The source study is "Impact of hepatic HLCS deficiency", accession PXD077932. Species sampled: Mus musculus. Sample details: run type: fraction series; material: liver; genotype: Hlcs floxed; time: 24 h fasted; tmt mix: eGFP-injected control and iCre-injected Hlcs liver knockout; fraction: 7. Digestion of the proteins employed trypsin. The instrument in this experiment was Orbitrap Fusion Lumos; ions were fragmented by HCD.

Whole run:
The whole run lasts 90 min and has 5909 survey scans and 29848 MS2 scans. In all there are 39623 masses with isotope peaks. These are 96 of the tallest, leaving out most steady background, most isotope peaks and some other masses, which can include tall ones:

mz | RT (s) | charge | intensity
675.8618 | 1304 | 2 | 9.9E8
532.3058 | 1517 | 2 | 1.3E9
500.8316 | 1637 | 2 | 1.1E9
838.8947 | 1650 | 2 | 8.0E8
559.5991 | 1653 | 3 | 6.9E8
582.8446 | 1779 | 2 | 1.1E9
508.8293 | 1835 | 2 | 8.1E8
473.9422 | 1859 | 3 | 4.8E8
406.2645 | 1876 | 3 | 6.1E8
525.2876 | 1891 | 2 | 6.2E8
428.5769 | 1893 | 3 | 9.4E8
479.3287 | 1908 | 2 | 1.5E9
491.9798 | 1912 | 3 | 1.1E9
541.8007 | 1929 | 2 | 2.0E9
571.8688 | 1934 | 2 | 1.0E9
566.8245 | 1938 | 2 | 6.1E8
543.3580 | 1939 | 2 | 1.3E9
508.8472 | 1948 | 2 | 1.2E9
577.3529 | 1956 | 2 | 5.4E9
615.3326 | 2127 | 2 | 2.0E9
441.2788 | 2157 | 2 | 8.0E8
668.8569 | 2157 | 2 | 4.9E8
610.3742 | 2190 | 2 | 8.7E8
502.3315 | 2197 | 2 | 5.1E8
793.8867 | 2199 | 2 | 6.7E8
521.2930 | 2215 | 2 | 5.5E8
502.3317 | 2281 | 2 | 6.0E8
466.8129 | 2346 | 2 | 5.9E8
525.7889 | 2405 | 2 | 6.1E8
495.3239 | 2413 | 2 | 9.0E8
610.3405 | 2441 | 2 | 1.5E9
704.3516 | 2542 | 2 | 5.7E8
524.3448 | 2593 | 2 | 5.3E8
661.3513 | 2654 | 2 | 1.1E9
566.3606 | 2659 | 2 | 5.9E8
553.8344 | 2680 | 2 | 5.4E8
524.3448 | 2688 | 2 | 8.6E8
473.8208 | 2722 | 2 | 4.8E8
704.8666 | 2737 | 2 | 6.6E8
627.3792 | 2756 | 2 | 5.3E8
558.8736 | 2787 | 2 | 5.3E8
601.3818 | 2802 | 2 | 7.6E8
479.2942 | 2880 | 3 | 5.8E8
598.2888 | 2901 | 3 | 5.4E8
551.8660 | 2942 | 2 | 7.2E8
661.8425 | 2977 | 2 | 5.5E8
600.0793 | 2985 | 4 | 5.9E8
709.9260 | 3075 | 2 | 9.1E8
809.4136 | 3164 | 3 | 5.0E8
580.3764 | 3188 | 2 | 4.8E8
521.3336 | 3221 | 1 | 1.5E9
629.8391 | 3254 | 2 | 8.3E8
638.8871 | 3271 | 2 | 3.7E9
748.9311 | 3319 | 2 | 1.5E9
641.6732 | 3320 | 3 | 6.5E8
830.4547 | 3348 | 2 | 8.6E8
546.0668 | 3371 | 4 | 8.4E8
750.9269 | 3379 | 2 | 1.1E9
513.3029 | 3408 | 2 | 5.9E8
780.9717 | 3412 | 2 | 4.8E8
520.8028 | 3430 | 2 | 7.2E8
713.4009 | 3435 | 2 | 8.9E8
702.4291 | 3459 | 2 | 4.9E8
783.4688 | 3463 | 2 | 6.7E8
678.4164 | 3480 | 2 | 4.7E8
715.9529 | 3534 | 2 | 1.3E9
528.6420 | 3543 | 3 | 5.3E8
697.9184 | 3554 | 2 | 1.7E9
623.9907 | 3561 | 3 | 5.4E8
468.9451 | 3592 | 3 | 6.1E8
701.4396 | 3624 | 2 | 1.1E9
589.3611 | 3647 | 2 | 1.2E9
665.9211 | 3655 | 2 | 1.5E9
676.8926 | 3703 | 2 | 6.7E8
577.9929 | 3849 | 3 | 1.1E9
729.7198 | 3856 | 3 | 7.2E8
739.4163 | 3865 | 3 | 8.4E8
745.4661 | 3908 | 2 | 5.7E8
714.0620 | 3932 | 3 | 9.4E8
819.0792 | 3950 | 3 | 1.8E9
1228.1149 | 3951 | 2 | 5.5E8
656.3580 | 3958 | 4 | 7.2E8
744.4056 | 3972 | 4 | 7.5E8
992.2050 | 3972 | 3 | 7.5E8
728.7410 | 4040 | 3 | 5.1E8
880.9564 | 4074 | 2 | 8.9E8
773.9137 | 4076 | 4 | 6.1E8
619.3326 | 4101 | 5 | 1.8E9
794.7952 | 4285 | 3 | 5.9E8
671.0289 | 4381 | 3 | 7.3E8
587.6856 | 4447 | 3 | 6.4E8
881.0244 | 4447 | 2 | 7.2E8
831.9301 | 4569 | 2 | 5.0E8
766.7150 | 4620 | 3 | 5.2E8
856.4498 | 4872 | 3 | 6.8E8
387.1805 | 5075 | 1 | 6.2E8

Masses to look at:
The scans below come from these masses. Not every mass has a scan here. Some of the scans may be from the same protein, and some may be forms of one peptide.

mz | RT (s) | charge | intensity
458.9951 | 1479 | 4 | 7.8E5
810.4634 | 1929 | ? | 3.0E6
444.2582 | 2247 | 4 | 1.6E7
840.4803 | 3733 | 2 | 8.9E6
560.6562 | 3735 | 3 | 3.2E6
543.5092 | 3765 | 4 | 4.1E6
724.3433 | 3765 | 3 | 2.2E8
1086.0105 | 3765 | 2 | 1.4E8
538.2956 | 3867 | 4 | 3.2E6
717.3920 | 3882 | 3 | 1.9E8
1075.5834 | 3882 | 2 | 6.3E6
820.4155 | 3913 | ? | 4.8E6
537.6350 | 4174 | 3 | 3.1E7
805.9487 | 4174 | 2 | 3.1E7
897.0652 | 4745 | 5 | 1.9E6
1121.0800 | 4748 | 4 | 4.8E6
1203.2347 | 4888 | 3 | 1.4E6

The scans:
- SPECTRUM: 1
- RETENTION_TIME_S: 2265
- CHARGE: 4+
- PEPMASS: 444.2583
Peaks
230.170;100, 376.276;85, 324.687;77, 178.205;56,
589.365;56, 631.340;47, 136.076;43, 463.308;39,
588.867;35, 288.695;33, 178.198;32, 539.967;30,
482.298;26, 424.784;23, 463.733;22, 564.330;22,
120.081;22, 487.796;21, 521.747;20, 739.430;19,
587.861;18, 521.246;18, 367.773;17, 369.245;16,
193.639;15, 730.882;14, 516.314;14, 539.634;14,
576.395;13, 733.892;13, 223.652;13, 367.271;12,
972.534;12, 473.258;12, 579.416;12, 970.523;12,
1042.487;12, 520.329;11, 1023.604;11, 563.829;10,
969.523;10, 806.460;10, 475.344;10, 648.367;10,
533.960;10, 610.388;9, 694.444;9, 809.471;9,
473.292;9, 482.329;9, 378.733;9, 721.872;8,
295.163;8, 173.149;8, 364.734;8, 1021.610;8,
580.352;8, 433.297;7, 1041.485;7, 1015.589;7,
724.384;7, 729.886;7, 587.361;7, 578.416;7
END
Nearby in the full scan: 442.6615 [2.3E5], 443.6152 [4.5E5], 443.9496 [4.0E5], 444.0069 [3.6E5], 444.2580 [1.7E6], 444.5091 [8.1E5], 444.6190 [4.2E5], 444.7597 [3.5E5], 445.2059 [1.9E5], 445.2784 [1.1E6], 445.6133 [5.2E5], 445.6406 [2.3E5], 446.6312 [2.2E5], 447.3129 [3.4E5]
Putative IDs:
* (+229.16)-RFDYDDK(+229.16)K(+229.16): 99%
Fragment assignments:
120.08 → imm. F
136.08 → imm. Y
193.64 → b1²⁺
230.17 → tag ion
324.69 → b3²⁺
367.27 → y2²⁺
376.28 → y1
424.78 → y3²⁺
463.73 → b5²⁺
473.29 → y4-H2O²⁺
482.30 → y4²⁺
516.31 → b2-NH3
521.25 → b6²⁺
521.75 → b6²⁺ 13C
563.83 → y5²⁺
631.34 → b3-NH3
648.37 → b3
1041.49 → b6

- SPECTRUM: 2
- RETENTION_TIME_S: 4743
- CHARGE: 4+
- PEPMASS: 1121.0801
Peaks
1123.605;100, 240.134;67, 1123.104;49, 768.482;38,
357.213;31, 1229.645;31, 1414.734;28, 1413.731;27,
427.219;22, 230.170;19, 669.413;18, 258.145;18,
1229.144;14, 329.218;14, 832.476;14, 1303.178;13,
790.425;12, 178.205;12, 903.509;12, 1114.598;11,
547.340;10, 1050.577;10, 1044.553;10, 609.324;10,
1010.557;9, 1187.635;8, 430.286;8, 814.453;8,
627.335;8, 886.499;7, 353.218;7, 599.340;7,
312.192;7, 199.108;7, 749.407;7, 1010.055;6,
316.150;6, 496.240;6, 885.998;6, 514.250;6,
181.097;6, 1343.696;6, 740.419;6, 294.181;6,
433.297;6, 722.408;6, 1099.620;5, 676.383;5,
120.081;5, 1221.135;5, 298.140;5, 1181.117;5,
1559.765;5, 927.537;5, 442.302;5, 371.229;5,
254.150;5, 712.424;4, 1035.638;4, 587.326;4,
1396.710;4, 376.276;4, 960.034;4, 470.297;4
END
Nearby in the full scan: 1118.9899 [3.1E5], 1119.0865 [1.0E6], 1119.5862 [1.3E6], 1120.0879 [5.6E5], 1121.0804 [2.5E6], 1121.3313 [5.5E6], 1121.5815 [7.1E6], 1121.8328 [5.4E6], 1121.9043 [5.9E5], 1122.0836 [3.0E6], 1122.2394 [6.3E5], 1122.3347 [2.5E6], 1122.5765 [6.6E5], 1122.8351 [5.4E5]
Putative IDs:
* GTVVIPTLDSLLFDNYEFPDPETFK(+229.16)PEHFLNENGK(+229.16): 90%
Fragment assignments:
120.08 → imm. F
230.17 → tag ion
240.13 → b3-H2O
258.15 → b3
294.18 → internal IPT-H2O
298.14 → internal LDS-H2O
312.19 → internal IPT
316.15 → internal LDS
329.22 → a4
357.21 → b4
376.28 → y1
427.22 → internal PTLD
433.30 → y2
442.30 → a5
470.30 → b5
514.25 → internal PTLDS
547.34 → y3
627.34 → internal PTLDSL
676.38 → y4
790.43 → y5
832.48 → internal PETFK(+229.16)
886.00 → y11²⁺
886.50 → y11²⁺ 13C
903.51 → y6
1010.06 → y13²⁺
1010.56 → y13²⁺ 13C
1050.58 → y7
1114.60 → y15-NH3²⁺
1123.10 → y15²⁺
1123.61 → y15²⁺ 13C
1187.64 → y8
1229.14 → y17²⁺
1229.65 → y17²⁺ 13C
1396.71 → y10-NH3
1413.73 → y10
1414.73 → y10 13C

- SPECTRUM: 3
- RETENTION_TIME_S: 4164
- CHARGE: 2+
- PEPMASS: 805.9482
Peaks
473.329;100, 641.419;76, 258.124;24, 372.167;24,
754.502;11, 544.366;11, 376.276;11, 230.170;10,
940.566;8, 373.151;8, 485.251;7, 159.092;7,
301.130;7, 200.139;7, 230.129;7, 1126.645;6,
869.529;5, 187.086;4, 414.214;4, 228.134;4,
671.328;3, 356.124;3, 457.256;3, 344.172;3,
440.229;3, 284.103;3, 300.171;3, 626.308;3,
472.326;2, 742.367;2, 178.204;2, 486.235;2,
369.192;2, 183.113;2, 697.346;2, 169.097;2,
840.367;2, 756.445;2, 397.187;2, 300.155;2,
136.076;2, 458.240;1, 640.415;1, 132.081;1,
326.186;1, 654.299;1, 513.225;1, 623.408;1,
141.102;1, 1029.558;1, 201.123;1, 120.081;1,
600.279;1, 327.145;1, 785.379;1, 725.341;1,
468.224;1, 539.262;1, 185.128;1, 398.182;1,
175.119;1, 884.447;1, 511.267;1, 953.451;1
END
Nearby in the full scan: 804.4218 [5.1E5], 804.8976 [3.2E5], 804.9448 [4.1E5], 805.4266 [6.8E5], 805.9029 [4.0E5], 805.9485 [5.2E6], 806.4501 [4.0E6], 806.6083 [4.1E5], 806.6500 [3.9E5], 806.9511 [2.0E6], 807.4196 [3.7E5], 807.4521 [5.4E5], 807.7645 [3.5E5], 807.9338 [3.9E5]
Putative IDs:
* AWNIWADIPAPK(+229.16): 98%
Fragment assignments:
141.10 → internal PA-CO
159.09 → imm. W
169.10 → internal PA
200.14 → internal NI-CO
228.13 → internal NI
230.13 → a2
230.17 → tag ion
258.12 → b2
300.16 → internal ADI
300.17 → internal IW
301.13 → internal WN
344.17 → a3
372.17 → b3
373.15 → internal WAD
376.28 → y1
414.21 → internal WNI
457.26 → a4
468.22 → b4-NH3
473.33 → y2
485.25 → b4
486.24 → internal IWAD
544.37 → y3
623.41 → y4-H2O
641.42 → y4
654.30 → b5-NH3
671.33 → b5
725.34 → b6-NH3
742.37 → b6
754.50 → y5
840.37 → b7-NH3
869.53 → y6
940.57 → y7
953.45 → b8-NH3
1126.65 → y8

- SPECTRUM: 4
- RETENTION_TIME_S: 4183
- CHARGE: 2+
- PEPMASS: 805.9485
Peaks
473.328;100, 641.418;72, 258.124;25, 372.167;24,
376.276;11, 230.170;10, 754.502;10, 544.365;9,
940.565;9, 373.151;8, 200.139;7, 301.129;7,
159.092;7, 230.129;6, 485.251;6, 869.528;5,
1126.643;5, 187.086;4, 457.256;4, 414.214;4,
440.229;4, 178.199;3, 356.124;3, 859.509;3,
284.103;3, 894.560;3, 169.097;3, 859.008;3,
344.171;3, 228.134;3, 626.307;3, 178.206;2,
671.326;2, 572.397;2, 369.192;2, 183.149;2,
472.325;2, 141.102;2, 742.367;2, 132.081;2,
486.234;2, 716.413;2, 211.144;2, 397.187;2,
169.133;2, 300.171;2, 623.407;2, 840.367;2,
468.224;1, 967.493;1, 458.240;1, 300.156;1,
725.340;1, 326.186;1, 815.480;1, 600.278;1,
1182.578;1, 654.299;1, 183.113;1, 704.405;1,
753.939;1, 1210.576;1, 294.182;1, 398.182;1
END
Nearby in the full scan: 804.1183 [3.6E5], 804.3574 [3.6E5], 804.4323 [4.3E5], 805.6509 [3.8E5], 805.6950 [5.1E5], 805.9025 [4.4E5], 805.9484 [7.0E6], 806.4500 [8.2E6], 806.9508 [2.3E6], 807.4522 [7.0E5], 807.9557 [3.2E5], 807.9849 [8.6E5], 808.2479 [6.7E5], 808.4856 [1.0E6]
Same precursor as scan 3 and at about the same time. The peaks in common include that scan's y1, y2, y3, y4, y5, y6, y7 and y8.
Putative IDs:
* AWNIWADIPAPK(+229.16): 99%
Fragment assignments:
141.10 → internal PA-CO
159.09 → imm. W
169.10 → internal PA
183.15 → internal IP-CO
200.14 → internal NI-CO
211.14 → internal IP
228.13 → internal NI
230.13 → a2
230.17 → tag ion
258.12 → b2
300.16 → internal ADI
300.17 → internal IW
301.13 → internal WN
344.17 → a3
372.17 → b3
373.15 → internal WAD
376.28 → y1
414.21 → internal WNI
457.26 → a4
468.22 → b4-NH3
473.33 → y2
485.25 → b4
486.23 → internal IWAD
544.37 → y3
623.41 → y4-H2O
641.42 → y4
654.30 → b5-NH3
671.33 → b5
725.34 → b6-NH3
742.37 → b6
754.50 → y5
840.37 → b7-NH3
869.53 → y6
940.57 → y7
1126.64 → y8

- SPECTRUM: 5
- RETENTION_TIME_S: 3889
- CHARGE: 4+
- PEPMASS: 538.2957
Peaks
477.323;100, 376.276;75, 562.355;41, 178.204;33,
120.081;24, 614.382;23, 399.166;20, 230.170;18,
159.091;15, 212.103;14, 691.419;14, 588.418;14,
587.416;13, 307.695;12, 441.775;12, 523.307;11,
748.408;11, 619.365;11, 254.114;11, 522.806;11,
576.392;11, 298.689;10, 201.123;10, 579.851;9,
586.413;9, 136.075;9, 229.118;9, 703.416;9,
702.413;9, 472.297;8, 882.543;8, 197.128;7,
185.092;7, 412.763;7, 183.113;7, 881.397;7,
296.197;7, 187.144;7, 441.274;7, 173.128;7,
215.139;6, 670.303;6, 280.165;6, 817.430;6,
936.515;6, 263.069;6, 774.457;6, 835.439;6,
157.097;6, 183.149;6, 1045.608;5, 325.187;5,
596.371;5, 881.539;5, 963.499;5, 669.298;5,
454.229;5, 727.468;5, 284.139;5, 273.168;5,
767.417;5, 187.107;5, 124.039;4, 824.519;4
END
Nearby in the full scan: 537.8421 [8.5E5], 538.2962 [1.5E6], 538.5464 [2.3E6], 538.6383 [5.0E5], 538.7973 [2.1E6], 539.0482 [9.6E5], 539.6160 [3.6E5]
Putative IDs:
* VGNPWDPNILYGPLHTK(+229.16): 99%
Fragment assignments:
136.08 → imm. Y
157.10 → b2
159.09 → imm. W
212.10 → internal NP
230.17 → tag ion
254.11 → b3-NH3
284.14 → internal PW
298.69 → y3-H2O²⁺
307.70 → y3²⁺
325.19 → internal PNI
376.28 → y1
399.17 → internal PWD
412.76 → y5²⁺
441.27 → y6²⁺
477.32 → y2
522.81 → y7²⁺
523.31 → y7²⁺ 13C
596.37 → y3-H2O
614.38 → y3
669.30 → b6
727.47 → y4
824.52 → y5
881.54 → y6

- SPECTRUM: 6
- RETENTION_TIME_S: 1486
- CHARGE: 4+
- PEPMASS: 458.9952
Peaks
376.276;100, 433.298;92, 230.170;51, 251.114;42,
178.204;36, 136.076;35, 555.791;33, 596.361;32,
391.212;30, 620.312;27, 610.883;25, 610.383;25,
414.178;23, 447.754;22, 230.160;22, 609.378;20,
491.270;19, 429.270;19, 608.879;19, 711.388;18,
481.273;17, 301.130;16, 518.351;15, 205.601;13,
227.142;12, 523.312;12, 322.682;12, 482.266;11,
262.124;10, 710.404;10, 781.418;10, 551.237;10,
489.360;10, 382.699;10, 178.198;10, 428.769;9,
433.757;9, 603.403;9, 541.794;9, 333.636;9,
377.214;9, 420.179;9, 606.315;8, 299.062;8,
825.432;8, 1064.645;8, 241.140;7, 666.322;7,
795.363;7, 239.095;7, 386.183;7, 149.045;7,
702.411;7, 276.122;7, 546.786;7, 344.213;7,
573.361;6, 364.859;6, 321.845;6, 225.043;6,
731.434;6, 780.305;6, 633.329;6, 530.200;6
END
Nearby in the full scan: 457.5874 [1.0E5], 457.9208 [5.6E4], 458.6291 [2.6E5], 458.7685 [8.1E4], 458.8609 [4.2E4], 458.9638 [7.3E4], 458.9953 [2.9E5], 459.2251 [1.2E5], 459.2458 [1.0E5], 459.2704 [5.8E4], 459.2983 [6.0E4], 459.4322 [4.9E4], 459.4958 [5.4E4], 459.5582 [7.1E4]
Putative IDs:
* (+229.16)-REEHLSEEAM(+15.99)K(+229.16): 99%
Fragment assignments:
230.17 → tag ion
322.68 → b3²⁺
376.28 → y1
382.70 → b4-NH3²⁺
391.21 → b4²⁺
447.75 → b5²⁺
482.27 → b6-H2O²⁺
491.27 → b6²⁺
523.31 → y2
546.79 → b7-H2O²⁺
555.79 → b7²⁺
620.31 → b8²⁺
781.42 → b4

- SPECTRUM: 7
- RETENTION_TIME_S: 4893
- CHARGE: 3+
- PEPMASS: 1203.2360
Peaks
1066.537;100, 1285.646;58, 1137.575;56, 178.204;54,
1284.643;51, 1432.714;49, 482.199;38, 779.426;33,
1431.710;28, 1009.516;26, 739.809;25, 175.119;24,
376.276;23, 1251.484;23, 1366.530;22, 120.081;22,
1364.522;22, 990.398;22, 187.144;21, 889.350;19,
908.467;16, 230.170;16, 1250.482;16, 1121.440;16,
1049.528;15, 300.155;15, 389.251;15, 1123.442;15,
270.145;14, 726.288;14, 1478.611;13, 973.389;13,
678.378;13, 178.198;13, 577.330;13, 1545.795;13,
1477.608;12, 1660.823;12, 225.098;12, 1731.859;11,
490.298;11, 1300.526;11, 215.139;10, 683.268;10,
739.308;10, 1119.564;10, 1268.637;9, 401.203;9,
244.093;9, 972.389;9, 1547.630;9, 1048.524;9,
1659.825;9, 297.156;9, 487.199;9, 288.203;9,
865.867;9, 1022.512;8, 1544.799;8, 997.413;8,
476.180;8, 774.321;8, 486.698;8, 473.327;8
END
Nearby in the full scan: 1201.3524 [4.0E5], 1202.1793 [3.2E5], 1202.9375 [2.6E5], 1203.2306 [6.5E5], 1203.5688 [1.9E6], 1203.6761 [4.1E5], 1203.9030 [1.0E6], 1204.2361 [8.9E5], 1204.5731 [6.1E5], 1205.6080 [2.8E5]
Putative IDs:
* HSQEPM(+15.99)YTMENISVTLADLFFAGTETTSTTLR: 95%
* HSQEP(+15.99)MYTMENISVTLADLFFAGTETTSTTLR: 5%
Too few site-determining ions to place the modification firmly.
Fragment assignments (first sequence):
120.08 → imm. F
175.12 → y1
187.14 → internal TL-CO
215.14 → internal TL
225.10 → b2
244.09 → internal EN
288.20 → y2
300.16 → internal LAD
389.25 → y3
401.20 → internal TLAD
476.18 → internal TMEN
482.20 → b4
486.70 → b8-H2O²⁺
487.20 → b8-H2O²⁺ 13C
490.30 → y4
577.33 → y5
678.38 → y6
726.29 → b6
739.31 → b12²⁺
779.43 → y7
889.35 → b7
908.47 → y8
972.39 → b8-H2O
990.40 → b8
1009.52 → y9
1048.52 → y10-H2O
1066.54 → y10
1119.56 → y11-H2O
1121.44 → b9
1137.58 → y11
1250.48 → b10
1251.48 → b10 13C
1284.64 → y12
1285.65 → y12 13C
1300.53 → b11-CH4SO
1364.52 → b11
1431.71 → y13
1432.71 → y26-H2O²⁺
1477.61 → b12
1478.61 → b12 13C
1544.80 → y14
1545.80 → y14 13C
1659.83 → y15
1660.82 → y15 13C

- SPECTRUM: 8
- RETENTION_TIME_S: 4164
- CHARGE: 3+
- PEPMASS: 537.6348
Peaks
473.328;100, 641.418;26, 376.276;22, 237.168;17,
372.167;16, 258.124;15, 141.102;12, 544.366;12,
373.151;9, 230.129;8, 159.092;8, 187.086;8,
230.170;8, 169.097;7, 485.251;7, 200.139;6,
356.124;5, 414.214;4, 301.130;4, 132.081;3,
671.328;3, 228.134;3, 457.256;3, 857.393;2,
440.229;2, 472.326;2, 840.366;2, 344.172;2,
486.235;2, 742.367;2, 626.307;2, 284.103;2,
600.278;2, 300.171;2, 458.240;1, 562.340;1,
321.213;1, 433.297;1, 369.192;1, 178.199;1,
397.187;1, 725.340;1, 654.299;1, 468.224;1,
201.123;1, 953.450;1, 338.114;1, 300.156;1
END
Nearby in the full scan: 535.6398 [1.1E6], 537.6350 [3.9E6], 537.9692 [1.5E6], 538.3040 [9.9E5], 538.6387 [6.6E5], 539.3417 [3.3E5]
Same neutral mass as scan 4, at another charge and at about the same time. The peaks in common include that scan's b3, b4, b5, b6, y1, y2, y3 and y4.
Putative IDs:
* AWNIWADIPAPK(+229.16): 99%
Fragment assignments:
141.10 → internal PA-CO
159.09 → imm. W
169.10 → internal PA
200.14 → internal NI-CO
228.13 → internal NI
230.13 → a2
230.17 → tag ion
237.17 → y2²⁺
258.12 → b2
300.16 → internal ADI
300.17 → internal IW
301.13 → internal WN
321.21 → y4²⁺
344.17 → a3
372.17 → b3
373.15 → internal WAD
376.28 → y1
414.21 → internal WNI
457.26 → a4
468.22 → b4-NH3
473.33 → y2
485.25 → b4
486.24 → internal IWAD
544.37 → y3
641.42 → y4
654.30 → b5-NH3
671.33 → b5
725.34 → b6-NH3
742.37 → b6
840.37 → b7-NH3
857.39 → b7
953.45 → b8-NH3

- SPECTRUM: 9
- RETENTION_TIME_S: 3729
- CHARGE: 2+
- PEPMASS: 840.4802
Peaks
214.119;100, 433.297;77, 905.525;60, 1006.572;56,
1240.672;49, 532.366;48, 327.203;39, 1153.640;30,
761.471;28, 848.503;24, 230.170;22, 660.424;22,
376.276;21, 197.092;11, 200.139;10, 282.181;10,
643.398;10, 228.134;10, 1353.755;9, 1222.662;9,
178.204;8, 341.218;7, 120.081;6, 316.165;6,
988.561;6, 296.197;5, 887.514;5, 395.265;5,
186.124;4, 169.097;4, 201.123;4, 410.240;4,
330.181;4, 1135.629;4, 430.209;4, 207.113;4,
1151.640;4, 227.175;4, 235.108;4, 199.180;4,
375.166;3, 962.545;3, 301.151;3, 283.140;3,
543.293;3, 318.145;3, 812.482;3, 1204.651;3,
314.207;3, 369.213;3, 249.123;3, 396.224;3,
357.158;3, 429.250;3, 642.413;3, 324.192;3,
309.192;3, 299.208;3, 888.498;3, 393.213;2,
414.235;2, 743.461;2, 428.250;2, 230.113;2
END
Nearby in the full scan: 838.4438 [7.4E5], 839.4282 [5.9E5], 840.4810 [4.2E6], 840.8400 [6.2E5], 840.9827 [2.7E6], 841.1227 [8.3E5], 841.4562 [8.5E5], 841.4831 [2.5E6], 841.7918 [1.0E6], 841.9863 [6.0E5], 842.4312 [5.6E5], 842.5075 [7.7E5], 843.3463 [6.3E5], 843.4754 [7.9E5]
Putative IDs:
* VNLLSFTGSTQVGK(+229.16): 99%
Fragment assignments:
120.08 → imm. F
186.12 → a2
197.09 → b2-NH3
199.18 → internal LL-CO
200.14 → internal NL-CO
201.12 → internal LS
207.11 → internal SF-CO
214.12 → b2
227.18 → internal LL
228.13 → internal NL
230.11 → internal TQ
230.17 → tag ion
235.11 → internal SF
249.12 → internal FT
296.20 → internal LLS-H2O
299.21 → a3
309.19 → b3-H2O
314.21 → internal LLS
327.20 → b3
341.22 → internal NLL
376.28 → y1
428.25 → internal NLLS
433.30 → y2
532.37 → y3
642.41 → y4-H2O
643.40 → y4-NH3
660.42 → y4
743.46 → y5-H2O
761.47 → y5
848.50 → y6
887.51 → y7-H2O
888.50 → y7-NH3
905.53 → y7
988.56 → y8-H2O
1006.57 → y8
1135.63 → y9-H2O
1153.64 → y9
1222.66 → y10-H2O
1240.67 → y10
1353.76 → y11

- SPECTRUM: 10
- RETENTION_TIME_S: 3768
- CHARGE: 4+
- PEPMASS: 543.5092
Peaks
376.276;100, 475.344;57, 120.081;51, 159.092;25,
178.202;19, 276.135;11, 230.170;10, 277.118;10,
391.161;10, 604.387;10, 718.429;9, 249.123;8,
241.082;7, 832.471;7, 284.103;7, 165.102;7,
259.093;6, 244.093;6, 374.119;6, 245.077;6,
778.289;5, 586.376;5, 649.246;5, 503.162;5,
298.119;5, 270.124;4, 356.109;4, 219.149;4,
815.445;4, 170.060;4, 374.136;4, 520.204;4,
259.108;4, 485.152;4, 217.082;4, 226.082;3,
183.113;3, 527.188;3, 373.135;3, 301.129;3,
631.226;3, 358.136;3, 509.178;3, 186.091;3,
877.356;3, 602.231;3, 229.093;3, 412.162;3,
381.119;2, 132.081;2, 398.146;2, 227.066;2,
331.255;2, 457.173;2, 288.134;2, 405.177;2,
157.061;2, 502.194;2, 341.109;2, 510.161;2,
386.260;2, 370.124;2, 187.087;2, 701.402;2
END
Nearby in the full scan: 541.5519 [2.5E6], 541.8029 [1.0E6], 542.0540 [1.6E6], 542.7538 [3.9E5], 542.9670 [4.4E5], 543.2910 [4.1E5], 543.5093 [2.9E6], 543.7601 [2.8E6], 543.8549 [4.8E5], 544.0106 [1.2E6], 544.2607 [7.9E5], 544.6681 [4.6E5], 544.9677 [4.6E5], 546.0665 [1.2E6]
Putative IDs:
* FQDEEEVFEWNNEVK(+229.16): 99%
Fragment assignments:
120.08 → imm. F
159.09 → imm. W
217.08 → internal DE-CO
227.07 → internal DE-H2O
229.09 → internal NN
230.17 → tag ion
241.08 → internal EE-H2O
244.09 → internal QD
245.08 → internal DE
249.12 → internal FE-CO
259.09 → internal EE
259.11 → b2-NH3
276.14 → b2
277.12 → internal FE
301.13 → internal WN
356.11 → internal DEE-H2O
358.14 → internal NNE
373.14 → internal QDE
374.12 → internal DEE
374.14 → b3-NH3
376.28 → y1
391.16 → b3
475.34 → y2
502.19 → b4-H2O
503.16 → internal DEEE
520.20 → b4
586.38 → y3-H2O
604.39 → y3
649.25 → b5
701.40 → y4-NH3
718.43 → y4
778.29 → b6
815.45 → y5-NH3
832.47 → y5
877.36 → b7

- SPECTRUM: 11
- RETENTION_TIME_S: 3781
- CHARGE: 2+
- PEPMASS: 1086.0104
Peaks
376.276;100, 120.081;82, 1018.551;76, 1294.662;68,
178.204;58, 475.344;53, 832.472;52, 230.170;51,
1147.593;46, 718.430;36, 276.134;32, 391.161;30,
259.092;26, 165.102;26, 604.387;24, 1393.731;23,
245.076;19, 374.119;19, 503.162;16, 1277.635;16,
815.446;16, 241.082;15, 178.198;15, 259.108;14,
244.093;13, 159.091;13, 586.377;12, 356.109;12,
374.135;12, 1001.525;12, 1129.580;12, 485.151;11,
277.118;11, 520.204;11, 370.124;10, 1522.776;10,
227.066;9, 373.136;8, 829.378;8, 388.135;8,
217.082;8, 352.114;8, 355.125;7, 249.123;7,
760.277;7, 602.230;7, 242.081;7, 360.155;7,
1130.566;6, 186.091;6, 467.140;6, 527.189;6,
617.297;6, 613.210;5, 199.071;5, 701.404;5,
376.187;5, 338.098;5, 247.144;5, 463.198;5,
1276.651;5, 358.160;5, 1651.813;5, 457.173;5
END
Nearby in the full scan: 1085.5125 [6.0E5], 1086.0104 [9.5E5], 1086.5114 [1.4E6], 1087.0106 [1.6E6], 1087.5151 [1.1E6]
The same neutral mass as scan 10, in a different charge state and at about the same time. Shared peaks include that scan's b2, b3, b4, y1, y2, y3, y4 and y5.
Putative IDs:
* FQDEEEVFEWNNEVK(+229.16): 99%
Fragment assignments:
120.08 → imm. F
159.09 → imm. W
217.08 → internal DE-CO
227.07 → internal DE-H2O
230.17 → tag ion
241.08 → internal EE-H2O
244.09 → internal QD
245.08 → internal DE
247.14 → internal VF
249.12 → internal FE-CO
259.09 → internal EE
259.11 → b2-NH3
276.13 → b2
277.12 → internal FE
355.13 → internal QDE-H2O
356.11 → internal DEE-H2O
358.16 → internal EEV
370.12 → internal EEE-H2O
373.14 → internal QDE
374.12 → internal DEE
374.14 → b3-NH3
376.19 → internal EVF
376.28 → y1
388.14 → internal EEE
391.16 → b3
463.20 → internal FEW
475.34 → y2
503.16 → internal DEEE
520.20 → b4
586.38 → y3-H2O
604.39 → y3
701.40 → y4-NH3
718.43 → y4
760.28 → b6-H2O
815.45 → y5-NH3
832.47 → y5
1001.53 → y6-NH3
1018.55 → y6
1129.58 → y7-H2O
1130.57 → y7-NH3
1147.59 → y7
1276.65 → y8-H2O
1277.64 → y8-NH3
1294.66 → y8
1393.73 → y9
1522.78 → y10
1651.81 → y11

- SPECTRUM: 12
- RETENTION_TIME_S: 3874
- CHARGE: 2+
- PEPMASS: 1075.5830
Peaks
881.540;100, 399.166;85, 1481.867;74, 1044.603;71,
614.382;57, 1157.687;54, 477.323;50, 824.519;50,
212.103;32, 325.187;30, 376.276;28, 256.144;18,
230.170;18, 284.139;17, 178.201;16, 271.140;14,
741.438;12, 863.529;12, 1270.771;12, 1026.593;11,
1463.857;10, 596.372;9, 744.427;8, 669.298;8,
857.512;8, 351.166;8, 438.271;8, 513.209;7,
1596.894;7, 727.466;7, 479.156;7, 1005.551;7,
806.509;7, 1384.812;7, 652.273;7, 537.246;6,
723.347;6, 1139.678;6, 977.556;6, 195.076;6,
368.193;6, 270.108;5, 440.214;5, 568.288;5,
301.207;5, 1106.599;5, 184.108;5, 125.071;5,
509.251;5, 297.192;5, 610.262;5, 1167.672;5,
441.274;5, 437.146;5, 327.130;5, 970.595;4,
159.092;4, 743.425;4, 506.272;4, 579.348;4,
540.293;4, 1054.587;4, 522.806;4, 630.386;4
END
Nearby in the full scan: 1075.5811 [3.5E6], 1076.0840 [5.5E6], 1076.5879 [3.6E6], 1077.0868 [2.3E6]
Same neutral mass as scan 5, in a different charge state and at about the same time. The peaks in common include that scan's b6, y1, y2, y3, y4, y5 and y6.
Putative IDs:
* VGNPWDPNILYGPLHTK(+229.16): 99%
Fragment assignments:
159.09 → imm. W
184.11 → internal NP-CO
212.10 → internal NP
230.17 → tag ion
256.14 → internal PW-CO
271.14 → b3
284.14 → internal PW
325.19 → internal PNI
327.13 → internal DPN
351.17 → b4-NH3
368.19 → b4
376.28 → y1
399.17 → internal PWD
438.27 → internal PNIL
440.21 → internal DPNI
477.32 → y2
513.21 → internal NPWD
537.25 → b5-NH3
579.35 → y8²⁺
596.37 → y3-H2O
610.26 → internal PWDPN
614.38 → y3
652.27 → b6-NH3
669.30 → b6
723.35 → internal PWDPNI
727.47 → y4
741.44 → y11²⁺
806.51 → y5-H2O
824.52 → y5
863.53 → y6-H2O
881.54 → y6
1026.59 → y7-H2O
1044.60 → y7
1139.68 → y8-H2O
1157.69 → y8
1270.77 → y9
1384.81 → y10
1463.86 → y11-H2O
1481.87 → y11
1596.89 → y12

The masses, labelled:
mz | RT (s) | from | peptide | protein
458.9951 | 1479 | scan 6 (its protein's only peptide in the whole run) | (+229.16)-REEHLSEEAM(+15.99)K(+229.16) | Aftph (rests on one peptide)
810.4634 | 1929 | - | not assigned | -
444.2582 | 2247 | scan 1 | (+229.16)-RFDYDDK(+229.16)K(+229.16) | Cyp2e1
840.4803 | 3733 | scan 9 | VNLLSFTGSTQVGK(+229.16) | Aldh7a1
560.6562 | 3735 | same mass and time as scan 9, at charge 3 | VNLLSFTGSTQVGK(+229.16) | Aldh7a1
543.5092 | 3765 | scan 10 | FQDEEEVFEWNNEVK(+229.16) | Aldh7a1
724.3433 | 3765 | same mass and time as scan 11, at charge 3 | FQDEEEVFEWNNEVK(+229.16) | Aldh7a1
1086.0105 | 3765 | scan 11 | FQDEEEVFEWNNEVK(+229.16) | Aldh7a1
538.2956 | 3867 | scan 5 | VGNPWDPNILYGPLHTK(+229.16) | Aldh7a1
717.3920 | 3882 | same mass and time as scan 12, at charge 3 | VGNPWDPNILYGPLHTK(+229.16) | Aldh7a1
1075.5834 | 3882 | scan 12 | VGNPWDPNILYGPLHTK(+229.16) | Aldh7a1
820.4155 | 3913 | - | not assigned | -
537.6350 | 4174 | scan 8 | AWNIWADIPAPK(+229.16) | Aldh7a1
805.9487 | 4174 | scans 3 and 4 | AWNIWADIPAPK(+229.16) | Aldh7a1
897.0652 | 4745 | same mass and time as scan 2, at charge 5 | GTVVIPTLDSLLFDNYEFPDPETFK(+229.16)PEHFLNENGK(+229.16) | Cyp2e1
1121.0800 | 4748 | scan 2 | GTVVIPTLDSLLFDNYEFPDPETFK(+229.16)PEHFLNENGK(+229.16) | Cyp2e1
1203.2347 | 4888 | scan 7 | HSQEPM(+15.99)YTMENISVTLADLFFAGTETTSTTLR (site uncertain) | Cyp2e1

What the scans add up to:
- Scans 1, 2 and 7: 3 peptides of Cytochrome P450 2E1 (Cyp2e1, Q05421). These scans cover residues 188-195, 278-309 and 386-420 of its 493 residues.
- Scans 3, 4, 5, 8, 9, 10, 11 and 12: 4 peptides of Alpha-aminoadipic semialdehyde dehydrogenase (Aldh7a1, Q9DBF1). These scans cover residues 98-109, 267-280, 359-375 and 438-452 of its 539 residues.